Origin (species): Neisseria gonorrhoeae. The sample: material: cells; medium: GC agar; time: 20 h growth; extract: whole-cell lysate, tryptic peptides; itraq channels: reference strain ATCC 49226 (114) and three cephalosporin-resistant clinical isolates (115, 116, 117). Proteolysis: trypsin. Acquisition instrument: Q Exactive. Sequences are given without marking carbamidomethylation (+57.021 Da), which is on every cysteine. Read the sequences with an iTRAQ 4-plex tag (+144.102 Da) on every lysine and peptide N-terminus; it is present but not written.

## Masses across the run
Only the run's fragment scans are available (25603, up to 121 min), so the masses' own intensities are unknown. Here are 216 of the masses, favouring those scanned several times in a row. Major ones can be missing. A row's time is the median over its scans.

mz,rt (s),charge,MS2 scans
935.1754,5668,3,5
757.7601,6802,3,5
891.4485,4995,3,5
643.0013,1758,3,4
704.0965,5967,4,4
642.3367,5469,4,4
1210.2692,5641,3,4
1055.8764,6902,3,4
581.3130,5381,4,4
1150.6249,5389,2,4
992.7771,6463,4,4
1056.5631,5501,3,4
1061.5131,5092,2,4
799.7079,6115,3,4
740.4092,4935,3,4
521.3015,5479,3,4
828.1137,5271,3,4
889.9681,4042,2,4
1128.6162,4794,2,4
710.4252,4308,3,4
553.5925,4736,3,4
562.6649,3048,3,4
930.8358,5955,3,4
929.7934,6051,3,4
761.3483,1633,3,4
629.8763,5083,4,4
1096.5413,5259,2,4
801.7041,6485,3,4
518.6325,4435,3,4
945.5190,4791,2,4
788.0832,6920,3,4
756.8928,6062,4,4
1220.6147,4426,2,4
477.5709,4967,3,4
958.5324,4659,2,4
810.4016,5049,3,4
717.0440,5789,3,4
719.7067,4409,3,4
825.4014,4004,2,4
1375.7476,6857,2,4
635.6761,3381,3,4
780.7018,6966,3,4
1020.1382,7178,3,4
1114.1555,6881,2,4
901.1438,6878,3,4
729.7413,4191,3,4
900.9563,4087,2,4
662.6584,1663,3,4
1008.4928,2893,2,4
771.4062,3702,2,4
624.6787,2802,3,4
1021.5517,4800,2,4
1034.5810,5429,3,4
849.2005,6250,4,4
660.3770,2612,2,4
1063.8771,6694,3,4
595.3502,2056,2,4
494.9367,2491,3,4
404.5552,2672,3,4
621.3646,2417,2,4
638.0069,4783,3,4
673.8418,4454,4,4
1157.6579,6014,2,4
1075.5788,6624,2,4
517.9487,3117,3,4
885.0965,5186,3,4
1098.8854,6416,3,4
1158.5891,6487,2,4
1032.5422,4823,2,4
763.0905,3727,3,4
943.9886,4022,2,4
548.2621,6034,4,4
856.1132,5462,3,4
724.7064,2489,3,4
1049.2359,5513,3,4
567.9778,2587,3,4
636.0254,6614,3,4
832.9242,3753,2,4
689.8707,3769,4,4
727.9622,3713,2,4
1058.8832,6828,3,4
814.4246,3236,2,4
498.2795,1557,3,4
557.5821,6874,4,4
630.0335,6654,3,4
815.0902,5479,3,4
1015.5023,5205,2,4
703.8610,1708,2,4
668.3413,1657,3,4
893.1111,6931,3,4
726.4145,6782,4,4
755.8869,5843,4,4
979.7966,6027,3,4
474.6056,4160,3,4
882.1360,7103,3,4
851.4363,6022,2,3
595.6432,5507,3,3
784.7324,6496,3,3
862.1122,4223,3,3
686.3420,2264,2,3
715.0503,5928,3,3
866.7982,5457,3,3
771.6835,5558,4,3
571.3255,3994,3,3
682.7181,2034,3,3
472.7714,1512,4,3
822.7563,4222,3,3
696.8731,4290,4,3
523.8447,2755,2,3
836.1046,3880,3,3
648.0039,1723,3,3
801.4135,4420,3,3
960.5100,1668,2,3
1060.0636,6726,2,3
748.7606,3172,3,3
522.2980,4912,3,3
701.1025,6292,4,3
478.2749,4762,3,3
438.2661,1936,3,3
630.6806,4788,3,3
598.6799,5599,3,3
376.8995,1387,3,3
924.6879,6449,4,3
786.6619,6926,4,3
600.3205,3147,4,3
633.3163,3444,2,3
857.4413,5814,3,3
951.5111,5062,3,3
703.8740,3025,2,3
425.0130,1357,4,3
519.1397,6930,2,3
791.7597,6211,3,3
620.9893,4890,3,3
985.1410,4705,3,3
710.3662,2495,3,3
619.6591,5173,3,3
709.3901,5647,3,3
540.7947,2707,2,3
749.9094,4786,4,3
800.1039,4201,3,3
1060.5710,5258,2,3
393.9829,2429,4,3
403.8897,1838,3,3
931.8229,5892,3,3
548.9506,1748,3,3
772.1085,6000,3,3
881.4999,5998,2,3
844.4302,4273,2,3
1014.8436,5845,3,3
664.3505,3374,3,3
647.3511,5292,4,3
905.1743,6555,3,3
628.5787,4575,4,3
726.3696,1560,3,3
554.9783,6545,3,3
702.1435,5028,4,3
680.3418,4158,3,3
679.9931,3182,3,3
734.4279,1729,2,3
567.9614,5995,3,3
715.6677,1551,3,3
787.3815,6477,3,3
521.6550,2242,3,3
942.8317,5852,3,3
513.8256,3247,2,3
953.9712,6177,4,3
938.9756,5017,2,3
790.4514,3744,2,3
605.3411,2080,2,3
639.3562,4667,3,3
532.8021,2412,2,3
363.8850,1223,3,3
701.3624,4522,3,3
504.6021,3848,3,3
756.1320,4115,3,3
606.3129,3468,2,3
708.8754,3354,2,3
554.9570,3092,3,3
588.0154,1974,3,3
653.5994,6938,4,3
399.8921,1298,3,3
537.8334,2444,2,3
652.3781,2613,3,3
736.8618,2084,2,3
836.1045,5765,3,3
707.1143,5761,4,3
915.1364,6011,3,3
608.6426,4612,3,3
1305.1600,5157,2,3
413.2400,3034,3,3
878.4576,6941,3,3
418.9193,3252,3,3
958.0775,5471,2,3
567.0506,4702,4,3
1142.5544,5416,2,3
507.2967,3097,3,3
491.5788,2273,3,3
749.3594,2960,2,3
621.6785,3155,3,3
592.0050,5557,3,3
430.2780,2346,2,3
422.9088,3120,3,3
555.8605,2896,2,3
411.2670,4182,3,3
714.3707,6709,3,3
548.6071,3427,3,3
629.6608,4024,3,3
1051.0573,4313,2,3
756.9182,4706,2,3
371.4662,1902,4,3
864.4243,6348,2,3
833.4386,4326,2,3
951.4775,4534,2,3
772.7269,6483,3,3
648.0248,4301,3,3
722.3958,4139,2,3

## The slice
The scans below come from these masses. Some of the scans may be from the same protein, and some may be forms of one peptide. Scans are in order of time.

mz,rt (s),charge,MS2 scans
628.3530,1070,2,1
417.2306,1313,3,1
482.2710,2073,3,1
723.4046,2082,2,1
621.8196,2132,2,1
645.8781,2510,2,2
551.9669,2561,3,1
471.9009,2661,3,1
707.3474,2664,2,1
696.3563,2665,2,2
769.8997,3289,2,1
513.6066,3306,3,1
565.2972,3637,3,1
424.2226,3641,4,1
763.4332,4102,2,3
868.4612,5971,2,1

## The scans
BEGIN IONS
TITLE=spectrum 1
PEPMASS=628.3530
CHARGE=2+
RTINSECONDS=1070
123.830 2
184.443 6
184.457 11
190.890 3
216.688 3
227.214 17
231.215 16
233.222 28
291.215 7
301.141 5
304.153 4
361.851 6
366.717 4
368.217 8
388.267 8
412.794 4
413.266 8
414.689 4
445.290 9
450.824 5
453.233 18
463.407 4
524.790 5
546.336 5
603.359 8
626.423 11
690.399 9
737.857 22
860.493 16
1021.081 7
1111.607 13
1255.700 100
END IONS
Peptide: unidentified

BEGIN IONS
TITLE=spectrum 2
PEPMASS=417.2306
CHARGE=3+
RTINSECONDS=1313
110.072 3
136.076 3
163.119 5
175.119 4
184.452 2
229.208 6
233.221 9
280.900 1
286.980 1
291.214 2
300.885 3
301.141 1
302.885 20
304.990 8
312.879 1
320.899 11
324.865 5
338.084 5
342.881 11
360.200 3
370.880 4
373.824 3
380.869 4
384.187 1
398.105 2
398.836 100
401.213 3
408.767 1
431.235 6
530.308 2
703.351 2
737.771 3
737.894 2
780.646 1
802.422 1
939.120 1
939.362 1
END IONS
Peptide: GTGAVYRPER
ID confidence: 90%
Protein: Bifunctional chorismate mutase/prephenate dehydratase (pheA, Q9ZHY3)
Annotated peaks:
  136.076 imm. Y
  175.119 y(1)
  360.200 b(3)
  384.187 y(3)-NH3
  401.213 y(3)
  431.235 b(4)
  530.308 b(5)
  703.351 y(5)-NH3
  802.422 y(6)-NH3

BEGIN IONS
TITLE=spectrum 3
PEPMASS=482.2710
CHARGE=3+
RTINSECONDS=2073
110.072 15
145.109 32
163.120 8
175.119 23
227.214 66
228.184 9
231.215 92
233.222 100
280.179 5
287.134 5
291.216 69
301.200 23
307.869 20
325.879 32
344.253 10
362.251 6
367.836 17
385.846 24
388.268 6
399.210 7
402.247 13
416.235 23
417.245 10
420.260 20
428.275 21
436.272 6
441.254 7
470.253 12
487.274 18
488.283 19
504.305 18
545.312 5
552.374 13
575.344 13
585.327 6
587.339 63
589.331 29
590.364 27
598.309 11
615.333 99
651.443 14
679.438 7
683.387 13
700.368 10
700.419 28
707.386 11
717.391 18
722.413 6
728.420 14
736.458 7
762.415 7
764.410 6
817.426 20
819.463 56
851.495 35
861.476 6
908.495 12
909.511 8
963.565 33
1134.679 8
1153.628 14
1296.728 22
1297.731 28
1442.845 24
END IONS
Peptide: RDAQIQTALER
ID confidence: 99%
Protein: Bifunctional chorismate mutase/prephenate dehydratase (pheA, Q9ZHY3)
Annotated peaks:
  145.109 cleaved tag
  175.119 y(1)
  287.134 y(2)-NH3
  399.210 b(2)-NH3
  416.235 b(2)
  417.245 y(3)
  487.274 b(3)
  488.283 y(4)
  587.339 a(4)
  589.331 y(5)
  598.309 b(4)-NH3
  615.333 b(4)
  700.368 y(6)-NH3
  700.419 a(5)
  717.391 y(6)
  728.420 b(5)
Apparently also in the isolation window: YKVGDGIEK/3 at m/z 480.95, with y(1) 291.216, y(2) 420.260, y(4) 590.364, b(3) 679.438, b(4) 736.458, y(6) 762.415, y(7) 861.476

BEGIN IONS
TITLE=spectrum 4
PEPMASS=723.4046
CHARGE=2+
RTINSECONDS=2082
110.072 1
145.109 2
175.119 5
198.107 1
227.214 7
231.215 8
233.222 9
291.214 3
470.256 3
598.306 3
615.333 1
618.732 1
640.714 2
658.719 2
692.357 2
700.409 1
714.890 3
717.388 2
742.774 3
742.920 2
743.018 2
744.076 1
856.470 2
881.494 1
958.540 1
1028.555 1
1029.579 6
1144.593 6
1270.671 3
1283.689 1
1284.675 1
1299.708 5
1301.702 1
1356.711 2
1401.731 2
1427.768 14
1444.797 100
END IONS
Peptide: RDAQIQTALER as its M+1 isotope
ID confidence: 99%
Protein: Bifunctional chorismate mutase/prephenate dehydratase (pheA, Q9ZHY3)
Annotated peaks:
  145.109 cleaved tag
  175.119 y(1)
  470.256 b(3)-NH3
  598.306 b(4)-NH3
  615.333 b(4)
  717.388 y(6)
  856.470 b(6)
  958.540 y(8)
  1028.555 b(8)
  1029.579 y(9)
  1144.593 y(10)
  1270.671 b(10)
  1444.797 prec

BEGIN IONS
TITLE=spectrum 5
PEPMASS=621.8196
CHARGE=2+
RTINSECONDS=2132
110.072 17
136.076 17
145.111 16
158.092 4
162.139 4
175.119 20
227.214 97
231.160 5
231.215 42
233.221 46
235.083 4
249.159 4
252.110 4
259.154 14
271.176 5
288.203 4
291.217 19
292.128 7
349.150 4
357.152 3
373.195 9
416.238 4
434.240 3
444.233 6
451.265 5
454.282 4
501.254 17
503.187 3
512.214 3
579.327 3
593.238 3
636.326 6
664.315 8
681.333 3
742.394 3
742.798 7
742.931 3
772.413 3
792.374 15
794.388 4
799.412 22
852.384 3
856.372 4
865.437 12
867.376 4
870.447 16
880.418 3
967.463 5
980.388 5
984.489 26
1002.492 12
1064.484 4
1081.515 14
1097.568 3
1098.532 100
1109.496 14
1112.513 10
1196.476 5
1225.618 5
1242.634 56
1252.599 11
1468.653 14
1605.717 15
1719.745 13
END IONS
Peptide: NNAGYQYIR
ID confidence: 99%
Protein: Outer-membrane lipoprotein carrier protein (lolA, Q5FA29)
Annotated peaks:
  136.076 imm. Y
  145.111 cleaved tag
  158.092 y(1)-NH3
  175.119 y(1)
  231.160 a(1)
  259.154 b(1)
  271.176 y(2)-NH3
  288.203 y(2)
  292.128 int AGY
  349.150 int GYQ
  373.195 b(2)
  416.238 a(3)
  434.240 y(3)-NH3
  444.233 b(3)
  451.265 y(3)
  501.254 b(4)
  512.214 int GYQY
  579.327 y(4)
  636.326 a(5)
  664.315 b(5)
  742.394 y(5)
  792.374 b(6)
  799.412 y(6)
  870.447 y(7)
  967.463 y(8)-NH3
  984.489 y(8)
  1242.634 prec

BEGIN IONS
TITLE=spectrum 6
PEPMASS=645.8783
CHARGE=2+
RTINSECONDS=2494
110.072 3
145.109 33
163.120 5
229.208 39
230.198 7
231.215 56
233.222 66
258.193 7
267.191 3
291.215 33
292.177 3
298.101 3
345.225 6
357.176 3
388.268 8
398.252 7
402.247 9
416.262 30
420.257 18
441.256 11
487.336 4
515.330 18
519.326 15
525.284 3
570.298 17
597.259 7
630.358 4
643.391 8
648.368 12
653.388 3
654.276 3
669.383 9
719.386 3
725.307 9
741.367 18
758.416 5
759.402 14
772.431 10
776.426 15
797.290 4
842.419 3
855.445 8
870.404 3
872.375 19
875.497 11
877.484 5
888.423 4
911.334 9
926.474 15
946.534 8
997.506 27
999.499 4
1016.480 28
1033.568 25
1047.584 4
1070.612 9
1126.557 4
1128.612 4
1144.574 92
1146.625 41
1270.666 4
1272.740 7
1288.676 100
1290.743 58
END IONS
Peptide: LSAVQEVEK
ID confidence: 99%
Protein: Orotate phosphoribosyltransferase (pyrE, Q5FAK5)
Annotated peaks:
  145.109 cleaved tag
  230.198 a(1)
  258.193 b(1)
  291.215 y(1)
  345.225 b(2)
  357.176 int VQE
  388.268 a(3)
  398.252 b(3)-H2O
  402.247 y(2)-H2O
  416.262 b(3)
  420.257 y(2)
  487.336 a(4)
  515.330 b(4)
  519.326 y(3)
  630.358 y(4)-H2O
  643.391 b(5)
  648.368 y(4)
  758.416 y(5)-H2O
  759.402 y(5)-NH3
  772.431 b(6)
  776.426 y(5)
  875.497 y(6)
  946.534 y(7)
  1033.568 y(8)
  1290.743 prec

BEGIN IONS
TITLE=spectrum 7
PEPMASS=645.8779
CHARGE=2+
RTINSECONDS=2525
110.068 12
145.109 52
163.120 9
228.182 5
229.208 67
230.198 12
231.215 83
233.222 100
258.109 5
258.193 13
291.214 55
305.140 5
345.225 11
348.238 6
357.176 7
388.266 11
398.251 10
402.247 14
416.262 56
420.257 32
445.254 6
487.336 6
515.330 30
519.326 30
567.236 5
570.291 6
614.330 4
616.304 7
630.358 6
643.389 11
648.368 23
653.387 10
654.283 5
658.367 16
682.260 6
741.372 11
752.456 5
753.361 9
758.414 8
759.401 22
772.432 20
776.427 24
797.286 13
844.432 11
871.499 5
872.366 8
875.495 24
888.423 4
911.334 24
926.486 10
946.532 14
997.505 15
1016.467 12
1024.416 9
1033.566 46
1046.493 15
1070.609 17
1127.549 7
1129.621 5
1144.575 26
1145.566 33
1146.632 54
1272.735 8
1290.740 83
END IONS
Same precursor as scan 6. Recurring here: that scan's y(1), y(2), y(3), y(4), y(5), y(6), y(7) and y(8).
Peptide: LSAVQEVEK
ID confidence: 99%
Protein: Orotate phosphoribosyltransferase (pyrE, Q5FAK5)
Annotated peaks:
  145.109 cleaved tag
  230.198 a(1)
  258.193 b(1)
  291.214 y(1)
  345.225 b(2)
  357.176 int VQE
  388.266 a(3)
  398.251 b(3)-H2O
  402.247 y(2)-H2O
  416.262 b(3)
  420.257 y(2)
  487.336 a(4)
  515.330 b(4)
  519.326 y(3)
  630.358 y(4)-H2O
  643.389 b(5)
  648.368 y(4)
  758.414 y(5)-H2O
  759.401 y(5)-NH3
  772.432 b(6)
  776.427 y(5)
  871.499 b(7)
  875.495 y(6)
  946.532 y(7)
  1033.566 y(8)
  1290.740 prec

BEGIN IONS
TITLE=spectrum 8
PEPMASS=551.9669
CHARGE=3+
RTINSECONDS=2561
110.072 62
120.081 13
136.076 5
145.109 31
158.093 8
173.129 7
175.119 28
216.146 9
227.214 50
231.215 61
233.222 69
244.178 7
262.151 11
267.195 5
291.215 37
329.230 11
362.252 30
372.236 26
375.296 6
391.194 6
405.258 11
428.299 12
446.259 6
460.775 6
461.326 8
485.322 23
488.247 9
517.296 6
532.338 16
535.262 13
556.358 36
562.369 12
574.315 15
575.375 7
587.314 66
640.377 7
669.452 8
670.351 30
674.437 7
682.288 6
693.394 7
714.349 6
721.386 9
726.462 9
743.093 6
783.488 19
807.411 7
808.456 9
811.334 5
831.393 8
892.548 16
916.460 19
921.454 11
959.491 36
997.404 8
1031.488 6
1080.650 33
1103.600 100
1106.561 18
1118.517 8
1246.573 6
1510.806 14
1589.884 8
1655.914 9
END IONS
Peptide: VQIALGGHM[Oxidation]PVSER
ID confidence: 99%
Protein: Methionine biosynthesis MetW (metW, A0A1D3I573)
Annotated peaks:
  110.072 imm. H
  145.109 cleaved tag
  158.093 y(1)-NH3
  175.119 y(1)
  244.178 b(1)
  372.236 b(2)
  391.194 y(3)
  460.775 b(8)(2+)
  485.322 b(3)
  556.358 b(4)
  574.315 b(10)-NH3(2+)
  587.314 y(5)
  670.351 y(6)-CH4SO
  726.462 b(6)
  783.488 b(7)
  807.411 y(7)-CH4SO
  921.454 y(9)-CH4SO

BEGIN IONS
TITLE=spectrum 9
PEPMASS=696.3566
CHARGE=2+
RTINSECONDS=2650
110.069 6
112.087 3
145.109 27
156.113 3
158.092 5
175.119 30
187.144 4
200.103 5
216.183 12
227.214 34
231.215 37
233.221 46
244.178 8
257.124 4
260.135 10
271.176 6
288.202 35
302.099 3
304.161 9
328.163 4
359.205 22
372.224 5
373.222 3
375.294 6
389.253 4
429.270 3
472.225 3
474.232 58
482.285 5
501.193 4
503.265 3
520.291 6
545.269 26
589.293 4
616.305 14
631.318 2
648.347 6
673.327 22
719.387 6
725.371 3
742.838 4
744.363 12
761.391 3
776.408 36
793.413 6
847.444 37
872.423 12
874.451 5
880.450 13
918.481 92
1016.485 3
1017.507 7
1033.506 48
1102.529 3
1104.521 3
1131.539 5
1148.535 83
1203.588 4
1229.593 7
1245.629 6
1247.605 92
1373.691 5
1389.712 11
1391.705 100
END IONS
Peptide: VDDAAGAQMTLR
ID confidence: 99%
Protein: LPS-assembly lipoprotein LptE (lptE, A0AAQ1IME3)
Annotated peaks:
  112.087 imm. R-NH3
  145.109 cleaved tag
  158.092 y(1)-NH3
  175.119 y(1)
  200.103 int AQ
  216.183 a(1)
  244.178 b(1)
  257.124 int GAQ
  271.176 y(2)-NH3
  288.202 y(2)
  302.099 int DDA
  328.163 int AGAQ
  359.205 b(2)
  372.224 y(3)-NH3
  389.253 y(3)
  474.232 b(3)
  503.265 y(4)-NH3
  520.291 y(4)
  545.269 b(4)
  616.305 b(5)
  631.318 y(5)-NH3
  648.347 y(5)
  673.327 b(6)
  719.387 y(6)
  744.363 b(7)
  776.408 y(7)
  847.444 y(8)
  872.423 b(8)
  918.481 y(9)
  1016.485 y(10)-NH3
  1033.506 y(10)
  1148.535 y(11)
  1391.705 prec
Apparently also in the isolation window: DLHSGAYVDIR/2 at m/z 695.36, with b(2) 373.222, b(6) 725.371, y(8) 880.450, y(9) 1017.507, b(9) 1102.529

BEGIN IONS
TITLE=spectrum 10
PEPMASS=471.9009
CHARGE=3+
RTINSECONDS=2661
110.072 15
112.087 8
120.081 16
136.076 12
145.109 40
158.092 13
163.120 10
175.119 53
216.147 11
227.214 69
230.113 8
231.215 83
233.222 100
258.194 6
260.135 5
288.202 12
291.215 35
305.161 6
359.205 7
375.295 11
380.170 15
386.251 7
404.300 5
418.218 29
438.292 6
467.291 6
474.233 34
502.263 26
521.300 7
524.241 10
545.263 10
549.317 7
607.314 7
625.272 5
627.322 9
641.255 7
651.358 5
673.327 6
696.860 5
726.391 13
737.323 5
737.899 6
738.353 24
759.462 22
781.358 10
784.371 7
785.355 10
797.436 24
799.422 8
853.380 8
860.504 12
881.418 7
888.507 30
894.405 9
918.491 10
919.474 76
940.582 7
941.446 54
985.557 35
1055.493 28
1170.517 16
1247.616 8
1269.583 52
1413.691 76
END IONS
Peptide: no reliable match

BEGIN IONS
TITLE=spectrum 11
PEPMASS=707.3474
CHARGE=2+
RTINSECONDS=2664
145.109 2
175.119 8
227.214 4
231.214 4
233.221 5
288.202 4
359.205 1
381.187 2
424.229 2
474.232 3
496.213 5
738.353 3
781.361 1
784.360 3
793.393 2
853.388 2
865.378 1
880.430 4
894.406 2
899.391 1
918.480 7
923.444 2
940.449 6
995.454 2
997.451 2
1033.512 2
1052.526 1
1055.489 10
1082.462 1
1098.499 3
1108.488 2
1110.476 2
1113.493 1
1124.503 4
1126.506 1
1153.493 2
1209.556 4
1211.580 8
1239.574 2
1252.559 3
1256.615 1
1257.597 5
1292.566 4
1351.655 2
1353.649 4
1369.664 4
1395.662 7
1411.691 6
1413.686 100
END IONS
Relative to scan 9, the neutral mass is about 21.98 Da heavier. Shared peaks include that scan's b(2), y(1), y(2) and y(9). Shifted by that mass: scan 9's b(3) to 496.213, b(8) to 894.406, y(10) to 1055.489.
Peptide: VDDAAGAQMTLR with a sodium ion in place of a proton (+21.982 Da); the site is not settled
ID confidence: 90%
Protein: LPS-assembly lipoprotein LptE (lptE, A0AAQ1IME3)
Annotated peaks:
  145.109 cleaved tag
  175.119 y(1)
  288.202 y(2)
  359.205 b(2)
  424.229 y(8)(2+)
  496.213 b(3)
  894.406 b(8)
  918.480 y(9)
  1055.489 y(10)
  1108.488 b(10)-H2O
  1153.493 y(11)-NH3
  1211.580 a(11)
  1239.574 b(11)
  1413.686 prec

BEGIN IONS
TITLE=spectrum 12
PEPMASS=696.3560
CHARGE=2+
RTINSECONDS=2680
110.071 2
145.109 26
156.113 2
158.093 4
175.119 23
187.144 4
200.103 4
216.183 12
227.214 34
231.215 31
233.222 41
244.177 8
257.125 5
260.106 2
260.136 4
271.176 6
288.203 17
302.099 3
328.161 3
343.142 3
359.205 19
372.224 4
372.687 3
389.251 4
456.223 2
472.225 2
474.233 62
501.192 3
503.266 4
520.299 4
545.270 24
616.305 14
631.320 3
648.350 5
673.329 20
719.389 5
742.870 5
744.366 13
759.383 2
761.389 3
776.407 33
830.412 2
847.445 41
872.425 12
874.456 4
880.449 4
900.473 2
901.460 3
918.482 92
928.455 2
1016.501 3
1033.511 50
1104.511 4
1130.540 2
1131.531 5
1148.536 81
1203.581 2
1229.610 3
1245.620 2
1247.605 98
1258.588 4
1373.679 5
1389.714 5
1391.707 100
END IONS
Same precursor as scan 9. The peaks in common include that scan's y(3), y(5), y(6), y(7), y(8), y(9), y(10) and y(11).
Peptide: VDDAAGAQMTLR
ID confidence: 99%
Protein: LPS-assembly lipoprotein LptE (lptE, A0AAQ1IME3)
Annotated peaks:
  145.109 cleaved tag
  158.093 y(1)-NH3
  175.119 y(1)
  200.103 int AQ
  216.183 a(1)
  244.177 b(1)
  257.125 int GAQ
  260.106 int QM
  271.176 y(2)-NH3
  288.203 y(2)
  302.099 int DDA
  328.161 int AGAQ
  359.205 b(2)
  372.224 y(3)-NH3
  389.251 y(3)
  456.223 b(3)-H2O
  474.233 b(3)
  503.266 y(4)-NH3
  545.270 b(4)
  616.305 b(5)
  631.320 y(5)-NH3
  648.350 y(5)
  673.329 b(6)
  719.389 y(6)
  744.366 b(7)
  759.383 y(7)-NH3
  776.407 y(7)
  830.412 y(8)-NH3
  847.445 y(8)
  872.425 b(8)
  900.473 y(9)-H2O
  901.460 y(9)-NH3
  918.482 y(9)
  1033.511 y(10)
  1104.511 b(10)
  1148.536 y(11)
  1391.707 prec

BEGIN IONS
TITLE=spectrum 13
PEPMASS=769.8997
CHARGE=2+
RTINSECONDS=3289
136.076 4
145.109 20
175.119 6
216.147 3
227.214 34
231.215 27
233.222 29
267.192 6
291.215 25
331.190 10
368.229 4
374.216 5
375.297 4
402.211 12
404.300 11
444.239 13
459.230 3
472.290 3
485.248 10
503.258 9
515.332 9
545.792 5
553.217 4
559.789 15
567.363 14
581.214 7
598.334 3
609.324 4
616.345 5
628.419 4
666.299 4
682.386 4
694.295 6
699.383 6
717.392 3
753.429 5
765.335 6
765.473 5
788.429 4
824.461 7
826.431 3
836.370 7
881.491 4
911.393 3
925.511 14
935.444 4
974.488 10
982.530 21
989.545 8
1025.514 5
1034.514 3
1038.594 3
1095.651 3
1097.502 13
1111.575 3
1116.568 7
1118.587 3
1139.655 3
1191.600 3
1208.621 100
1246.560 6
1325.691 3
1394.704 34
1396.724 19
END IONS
Peptide: WPEGCHIAAVVR
ID confidence: 90%
Protein: Trk system potassium uptake protein TrkA (trkA, A0A1D3IU89)
Annotated peaks:
  145.109 cleaved tag
  175.119 y(1)
  331.190 b(1)
  515.332 y(5)
  581.214 int PEGCH
  628.419 y(6)
  765.473 y(7)
  911.393 b(6)
  925.511 y(8)
  982.530 y(9)
  1111.575 y(10)
  1191.600 y(11)-NH3
  1208.621 y(11)

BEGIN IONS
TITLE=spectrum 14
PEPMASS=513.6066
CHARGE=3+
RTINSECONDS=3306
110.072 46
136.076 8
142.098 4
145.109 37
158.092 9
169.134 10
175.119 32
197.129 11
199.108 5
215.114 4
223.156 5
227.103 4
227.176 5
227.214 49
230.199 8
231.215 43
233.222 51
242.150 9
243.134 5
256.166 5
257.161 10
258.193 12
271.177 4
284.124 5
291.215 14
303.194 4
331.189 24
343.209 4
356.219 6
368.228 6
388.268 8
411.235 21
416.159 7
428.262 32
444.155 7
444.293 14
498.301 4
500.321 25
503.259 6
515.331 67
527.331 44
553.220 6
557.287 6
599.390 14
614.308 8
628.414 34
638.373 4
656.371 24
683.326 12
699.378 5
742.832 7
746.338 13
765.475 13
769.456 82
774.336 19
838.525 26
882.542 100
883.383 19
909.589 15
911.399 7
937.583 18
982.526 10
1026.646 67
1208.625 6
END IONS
Same neutral mass as scan 13, at another charge and at about the same time. Shared peaks include scan 13's b(1), b(6), y(1), y(5), y(6), y(7), y(9) and y(11).
Peptide: WPEGCHIAAVVR
ID confidence: 99%
Protein: Trk system potassium uptake protein TrkA (trkA, A0A1D3IU89)
Annotated peaks:
  110.072 imm. H
  145.109 cleaved tag
  158.092 y(1)-NH3
  175.119 y(1)
  242.150 int AAV
  256.166 int IAA
  257.161 y(2)-NH3
  284.124 int PEG
  303.194 a(1)
  331.189 b(1)
  444.155 int PEGC
  444.293 y(4)
  498.301 y(5)-NH3
  515.331 y(5)
  557.287 b(3)
  614.308 b(4)
  628.414 y(6)
  746.338 a(5)
  765.475 y(7)
  774.336 b(5)
  911.399 b(6)
  982.526 y(9)
  1208.625 y(11)
Apparently also in the isolation window: ILEVPVGR/2 at m/z 513.83, with y(4) 428.262, b(3) 500.321, y(5) 527.331, b(4) 599.390, y(6) 656.371, y(7) 769.456

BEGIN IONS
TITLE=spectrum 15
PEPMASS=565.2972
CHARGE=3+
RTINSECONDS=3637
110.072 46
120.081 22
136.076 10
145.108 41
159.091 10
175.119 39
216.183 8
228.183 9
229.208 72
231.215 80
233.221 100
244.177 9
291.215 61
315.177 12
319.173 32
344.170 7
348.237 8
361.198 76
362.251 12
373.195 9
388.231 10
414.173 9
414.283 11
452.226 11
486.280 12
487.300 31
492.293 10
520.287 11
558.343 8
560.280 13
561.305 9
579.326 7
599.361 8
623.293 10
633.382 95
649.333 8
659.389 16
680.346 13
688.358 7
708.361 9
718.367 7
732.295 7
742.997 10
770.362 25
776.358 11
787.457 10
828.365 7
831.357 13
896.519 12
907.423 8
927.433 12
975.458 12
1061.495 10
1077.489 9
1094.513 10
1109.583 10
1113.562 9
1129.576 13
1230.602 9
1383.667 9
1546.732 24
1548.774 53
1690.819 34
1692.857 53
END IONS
Peptide: KTDPGHFFDWR
ID confidence: 99%
Protein: 1,6-anhydro-N-acetylmuramyl-L-alanine amidase AmpD (ampD, A0A1D3HQS7)
Annotated peaks:
  110.072 imm. H
  120.081 imm. F
  145.108 cleaved tag
  159.091 imm. W
  175.119 y(1)
  344.170 y(2)-NH3
  361.198 y(2)
  623.293 y(4)
  633.382 b(3)
  770.362 y(5)
  787.457 b(5)
  907.423 y(6)
  1061.495 y(8)

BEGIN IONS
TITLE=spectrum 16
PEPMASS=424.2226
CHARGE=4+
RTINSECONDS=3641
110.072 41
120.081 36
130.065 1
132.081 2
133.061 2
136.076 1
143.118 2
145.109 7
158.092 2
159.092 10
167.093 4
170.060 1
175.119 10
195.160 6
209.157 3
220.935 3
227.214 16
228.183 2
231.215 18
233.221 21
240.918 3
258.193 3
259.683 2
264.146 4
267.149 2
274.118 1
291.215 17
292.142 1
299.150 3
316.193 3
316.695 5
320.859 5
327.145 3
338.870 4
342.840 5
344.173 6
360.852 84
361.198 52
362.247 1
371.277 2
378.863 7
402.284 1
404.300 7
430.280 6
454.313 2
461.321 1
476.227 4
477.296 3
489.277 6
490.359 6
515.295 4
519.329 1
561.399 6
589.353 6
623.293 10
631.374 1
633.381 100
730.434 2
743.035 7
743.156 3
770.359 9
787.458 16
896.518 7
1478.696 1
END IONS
The same neutral mass as scan 15, at another charge and at about the same time. Shared peaks include that scan's b(3), b(5), y(1), y(2), y(4) and y(5).
Peptide: KTDPGHFFDWR
ID confidence: 99%
Protein: 1,6-anhydro-N-acetylmuramyl-L-alanine amidase AmpD (ampD, A0A1D3HQS7)
Annotated peaks:
  110.072 imm. H
  120.081 imm. F
  145.109 cleaved tag
  158.092 y(1)-NH3
  159.092 imm. W
  175.119 y(1)
  209.157 b(1)(2+)
  259.683 b(2)(2+)
  292.142 int PGH
  344.173 y(2)-NH3
  361.198 y(2)
  476.227 y(3)
  490.359 a(2)
  623.293 y(4)
  633.381 b(3)
  730.434 b(4)
  770.359 y(5)
  787.458 b(5)

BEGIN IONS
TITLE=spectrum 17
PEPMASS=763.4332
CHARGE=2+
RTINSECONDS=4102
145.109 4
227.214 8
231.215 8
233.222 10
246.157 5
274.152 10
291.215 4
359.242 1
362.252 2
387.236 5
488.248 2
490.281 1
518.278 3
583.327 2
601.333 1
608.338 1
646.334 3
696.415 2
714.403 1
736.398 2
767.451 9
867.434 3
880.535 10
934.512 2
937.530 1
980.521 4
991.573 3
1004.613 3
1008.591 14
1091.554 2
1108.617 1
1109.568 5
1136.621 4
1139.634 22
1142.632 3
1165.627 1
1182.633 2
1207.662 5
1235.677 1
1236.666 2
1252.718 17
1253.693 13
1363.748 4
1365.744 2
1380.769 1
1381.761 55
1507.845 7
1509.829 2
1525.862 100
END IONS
Peptide: not identified

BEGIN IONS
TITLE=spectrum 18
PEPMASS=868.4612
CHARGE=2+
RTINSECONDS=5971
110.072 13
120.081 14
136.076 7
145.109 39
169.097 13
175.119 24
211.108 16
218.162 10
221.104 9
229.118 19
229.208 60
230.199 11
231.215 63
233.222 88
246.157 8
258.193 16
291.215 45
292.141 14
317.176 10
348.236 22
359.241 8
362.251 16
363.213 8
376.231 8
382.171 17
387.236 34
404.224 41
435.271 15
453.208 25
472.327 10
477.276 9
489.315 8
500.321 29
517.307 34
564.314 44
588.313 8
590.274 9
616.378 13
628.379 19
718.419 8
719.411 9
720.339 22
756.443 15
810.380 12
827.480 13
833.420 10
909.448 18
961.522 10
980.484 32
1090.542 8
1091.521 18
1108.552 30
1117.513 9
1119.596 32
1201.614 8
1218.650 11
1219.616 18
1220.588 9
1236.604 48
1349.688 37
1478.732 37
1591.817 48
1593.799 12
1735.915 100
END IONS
Peptide: LEIQQAVMDEFLR
ID confidence: 99%
Protein: Mechanosensitive ion channel family protein (E8M63_03105, A0AAX2TRQ6)
Annotated peaks:
  120.081 imm. F
  145.109 cleaved tag
  175.119 y(1)
  230.199 a(1)
  258.193 b(1)
  359.241 a(2)
  387.236 b(2)
  435.271 y(3)
  472.327 a(3)
  500.321 b(3)
  564.314 y(4)
  628.379 b(4)
  756.443 b(5)
  810.380 y(6)
  827.480 b(6)
  909.448 y(7)
  980.484 y(8)
  1090.542 y(9)-H2O
  1091.521 y(9)-NH3
  1108.552 y(9)
  1236.604 y(10)
  1349.688 y(11)
  1478.732 y(12)
  1735.915 prec
Apparently also in the isolation window: TSALVSAGWLQEGK/2 at m/z 867.98, with y(1) 291.215, y(2) 348.236, b(3) 404.224, y(3) 477.276, b(4) 517.307, b(5) 616.378, y(5) 718.419, y(7) 961.522, y(9) 1119.596

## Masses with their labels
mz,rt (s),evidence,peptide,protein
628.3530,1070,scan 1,no label,-
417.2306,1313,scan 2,GTGAVYRPER,pheA
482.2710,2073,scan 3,RDAQIQTALER,pheA
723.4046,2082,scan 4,RDAQIQTALER as its M+1 isotope,pheA
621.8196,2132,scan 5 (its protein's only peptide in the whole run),NNAGYQYIR,lolA (rests on one peptide)
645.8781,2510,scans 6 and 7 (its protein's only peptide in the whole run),LSAVQEVEK,pyrE (rests on one peptide)
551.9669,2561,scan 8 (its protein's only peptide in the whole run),VQIALGGHM[Oxidation]PVSER,metW (rests on one peptide)
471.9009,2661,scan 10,no label,-
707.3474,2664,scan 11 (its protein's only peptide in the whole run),"VDDAAGAQMTLR plus a sodium ion in place of a proton (+21.982 Da), site not determined",lptE (rests on one peptide)
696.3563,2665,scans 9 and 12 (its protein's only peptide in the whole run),VDDAAGAQMTLR,lptE (rests on one peptide)
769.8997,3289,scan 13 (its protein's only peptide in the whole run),WPEGCHIAAVVR,trkA (rests on one peptide)
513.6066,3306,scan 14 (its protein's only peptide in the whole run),WPEGCHIAAVVR,trkA (rests on one peptide)
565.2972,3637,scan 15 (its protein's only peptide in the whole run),KTDPGHFFDWR,ampD (rests on one peptide)
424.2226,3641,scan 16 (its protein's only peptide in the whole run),KTDPGHFFDWR,ampD (rests on one peptide)
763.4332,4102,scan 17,no label,-
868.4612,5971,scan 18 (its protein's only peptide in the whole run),LEIQQAVMDEFLR,Mechanosensitive ion channel family protein (A0AAX2TRQ6) (rests on one peptide)

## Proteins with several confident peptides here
- Scans 2, 3 and 4: 2 peptides of Bifunctional chorismate mutase/prephenate dehydratase (pheA, Q9ZHY3). These scans cover residues 42-51 and 333-343 of its 362 residues.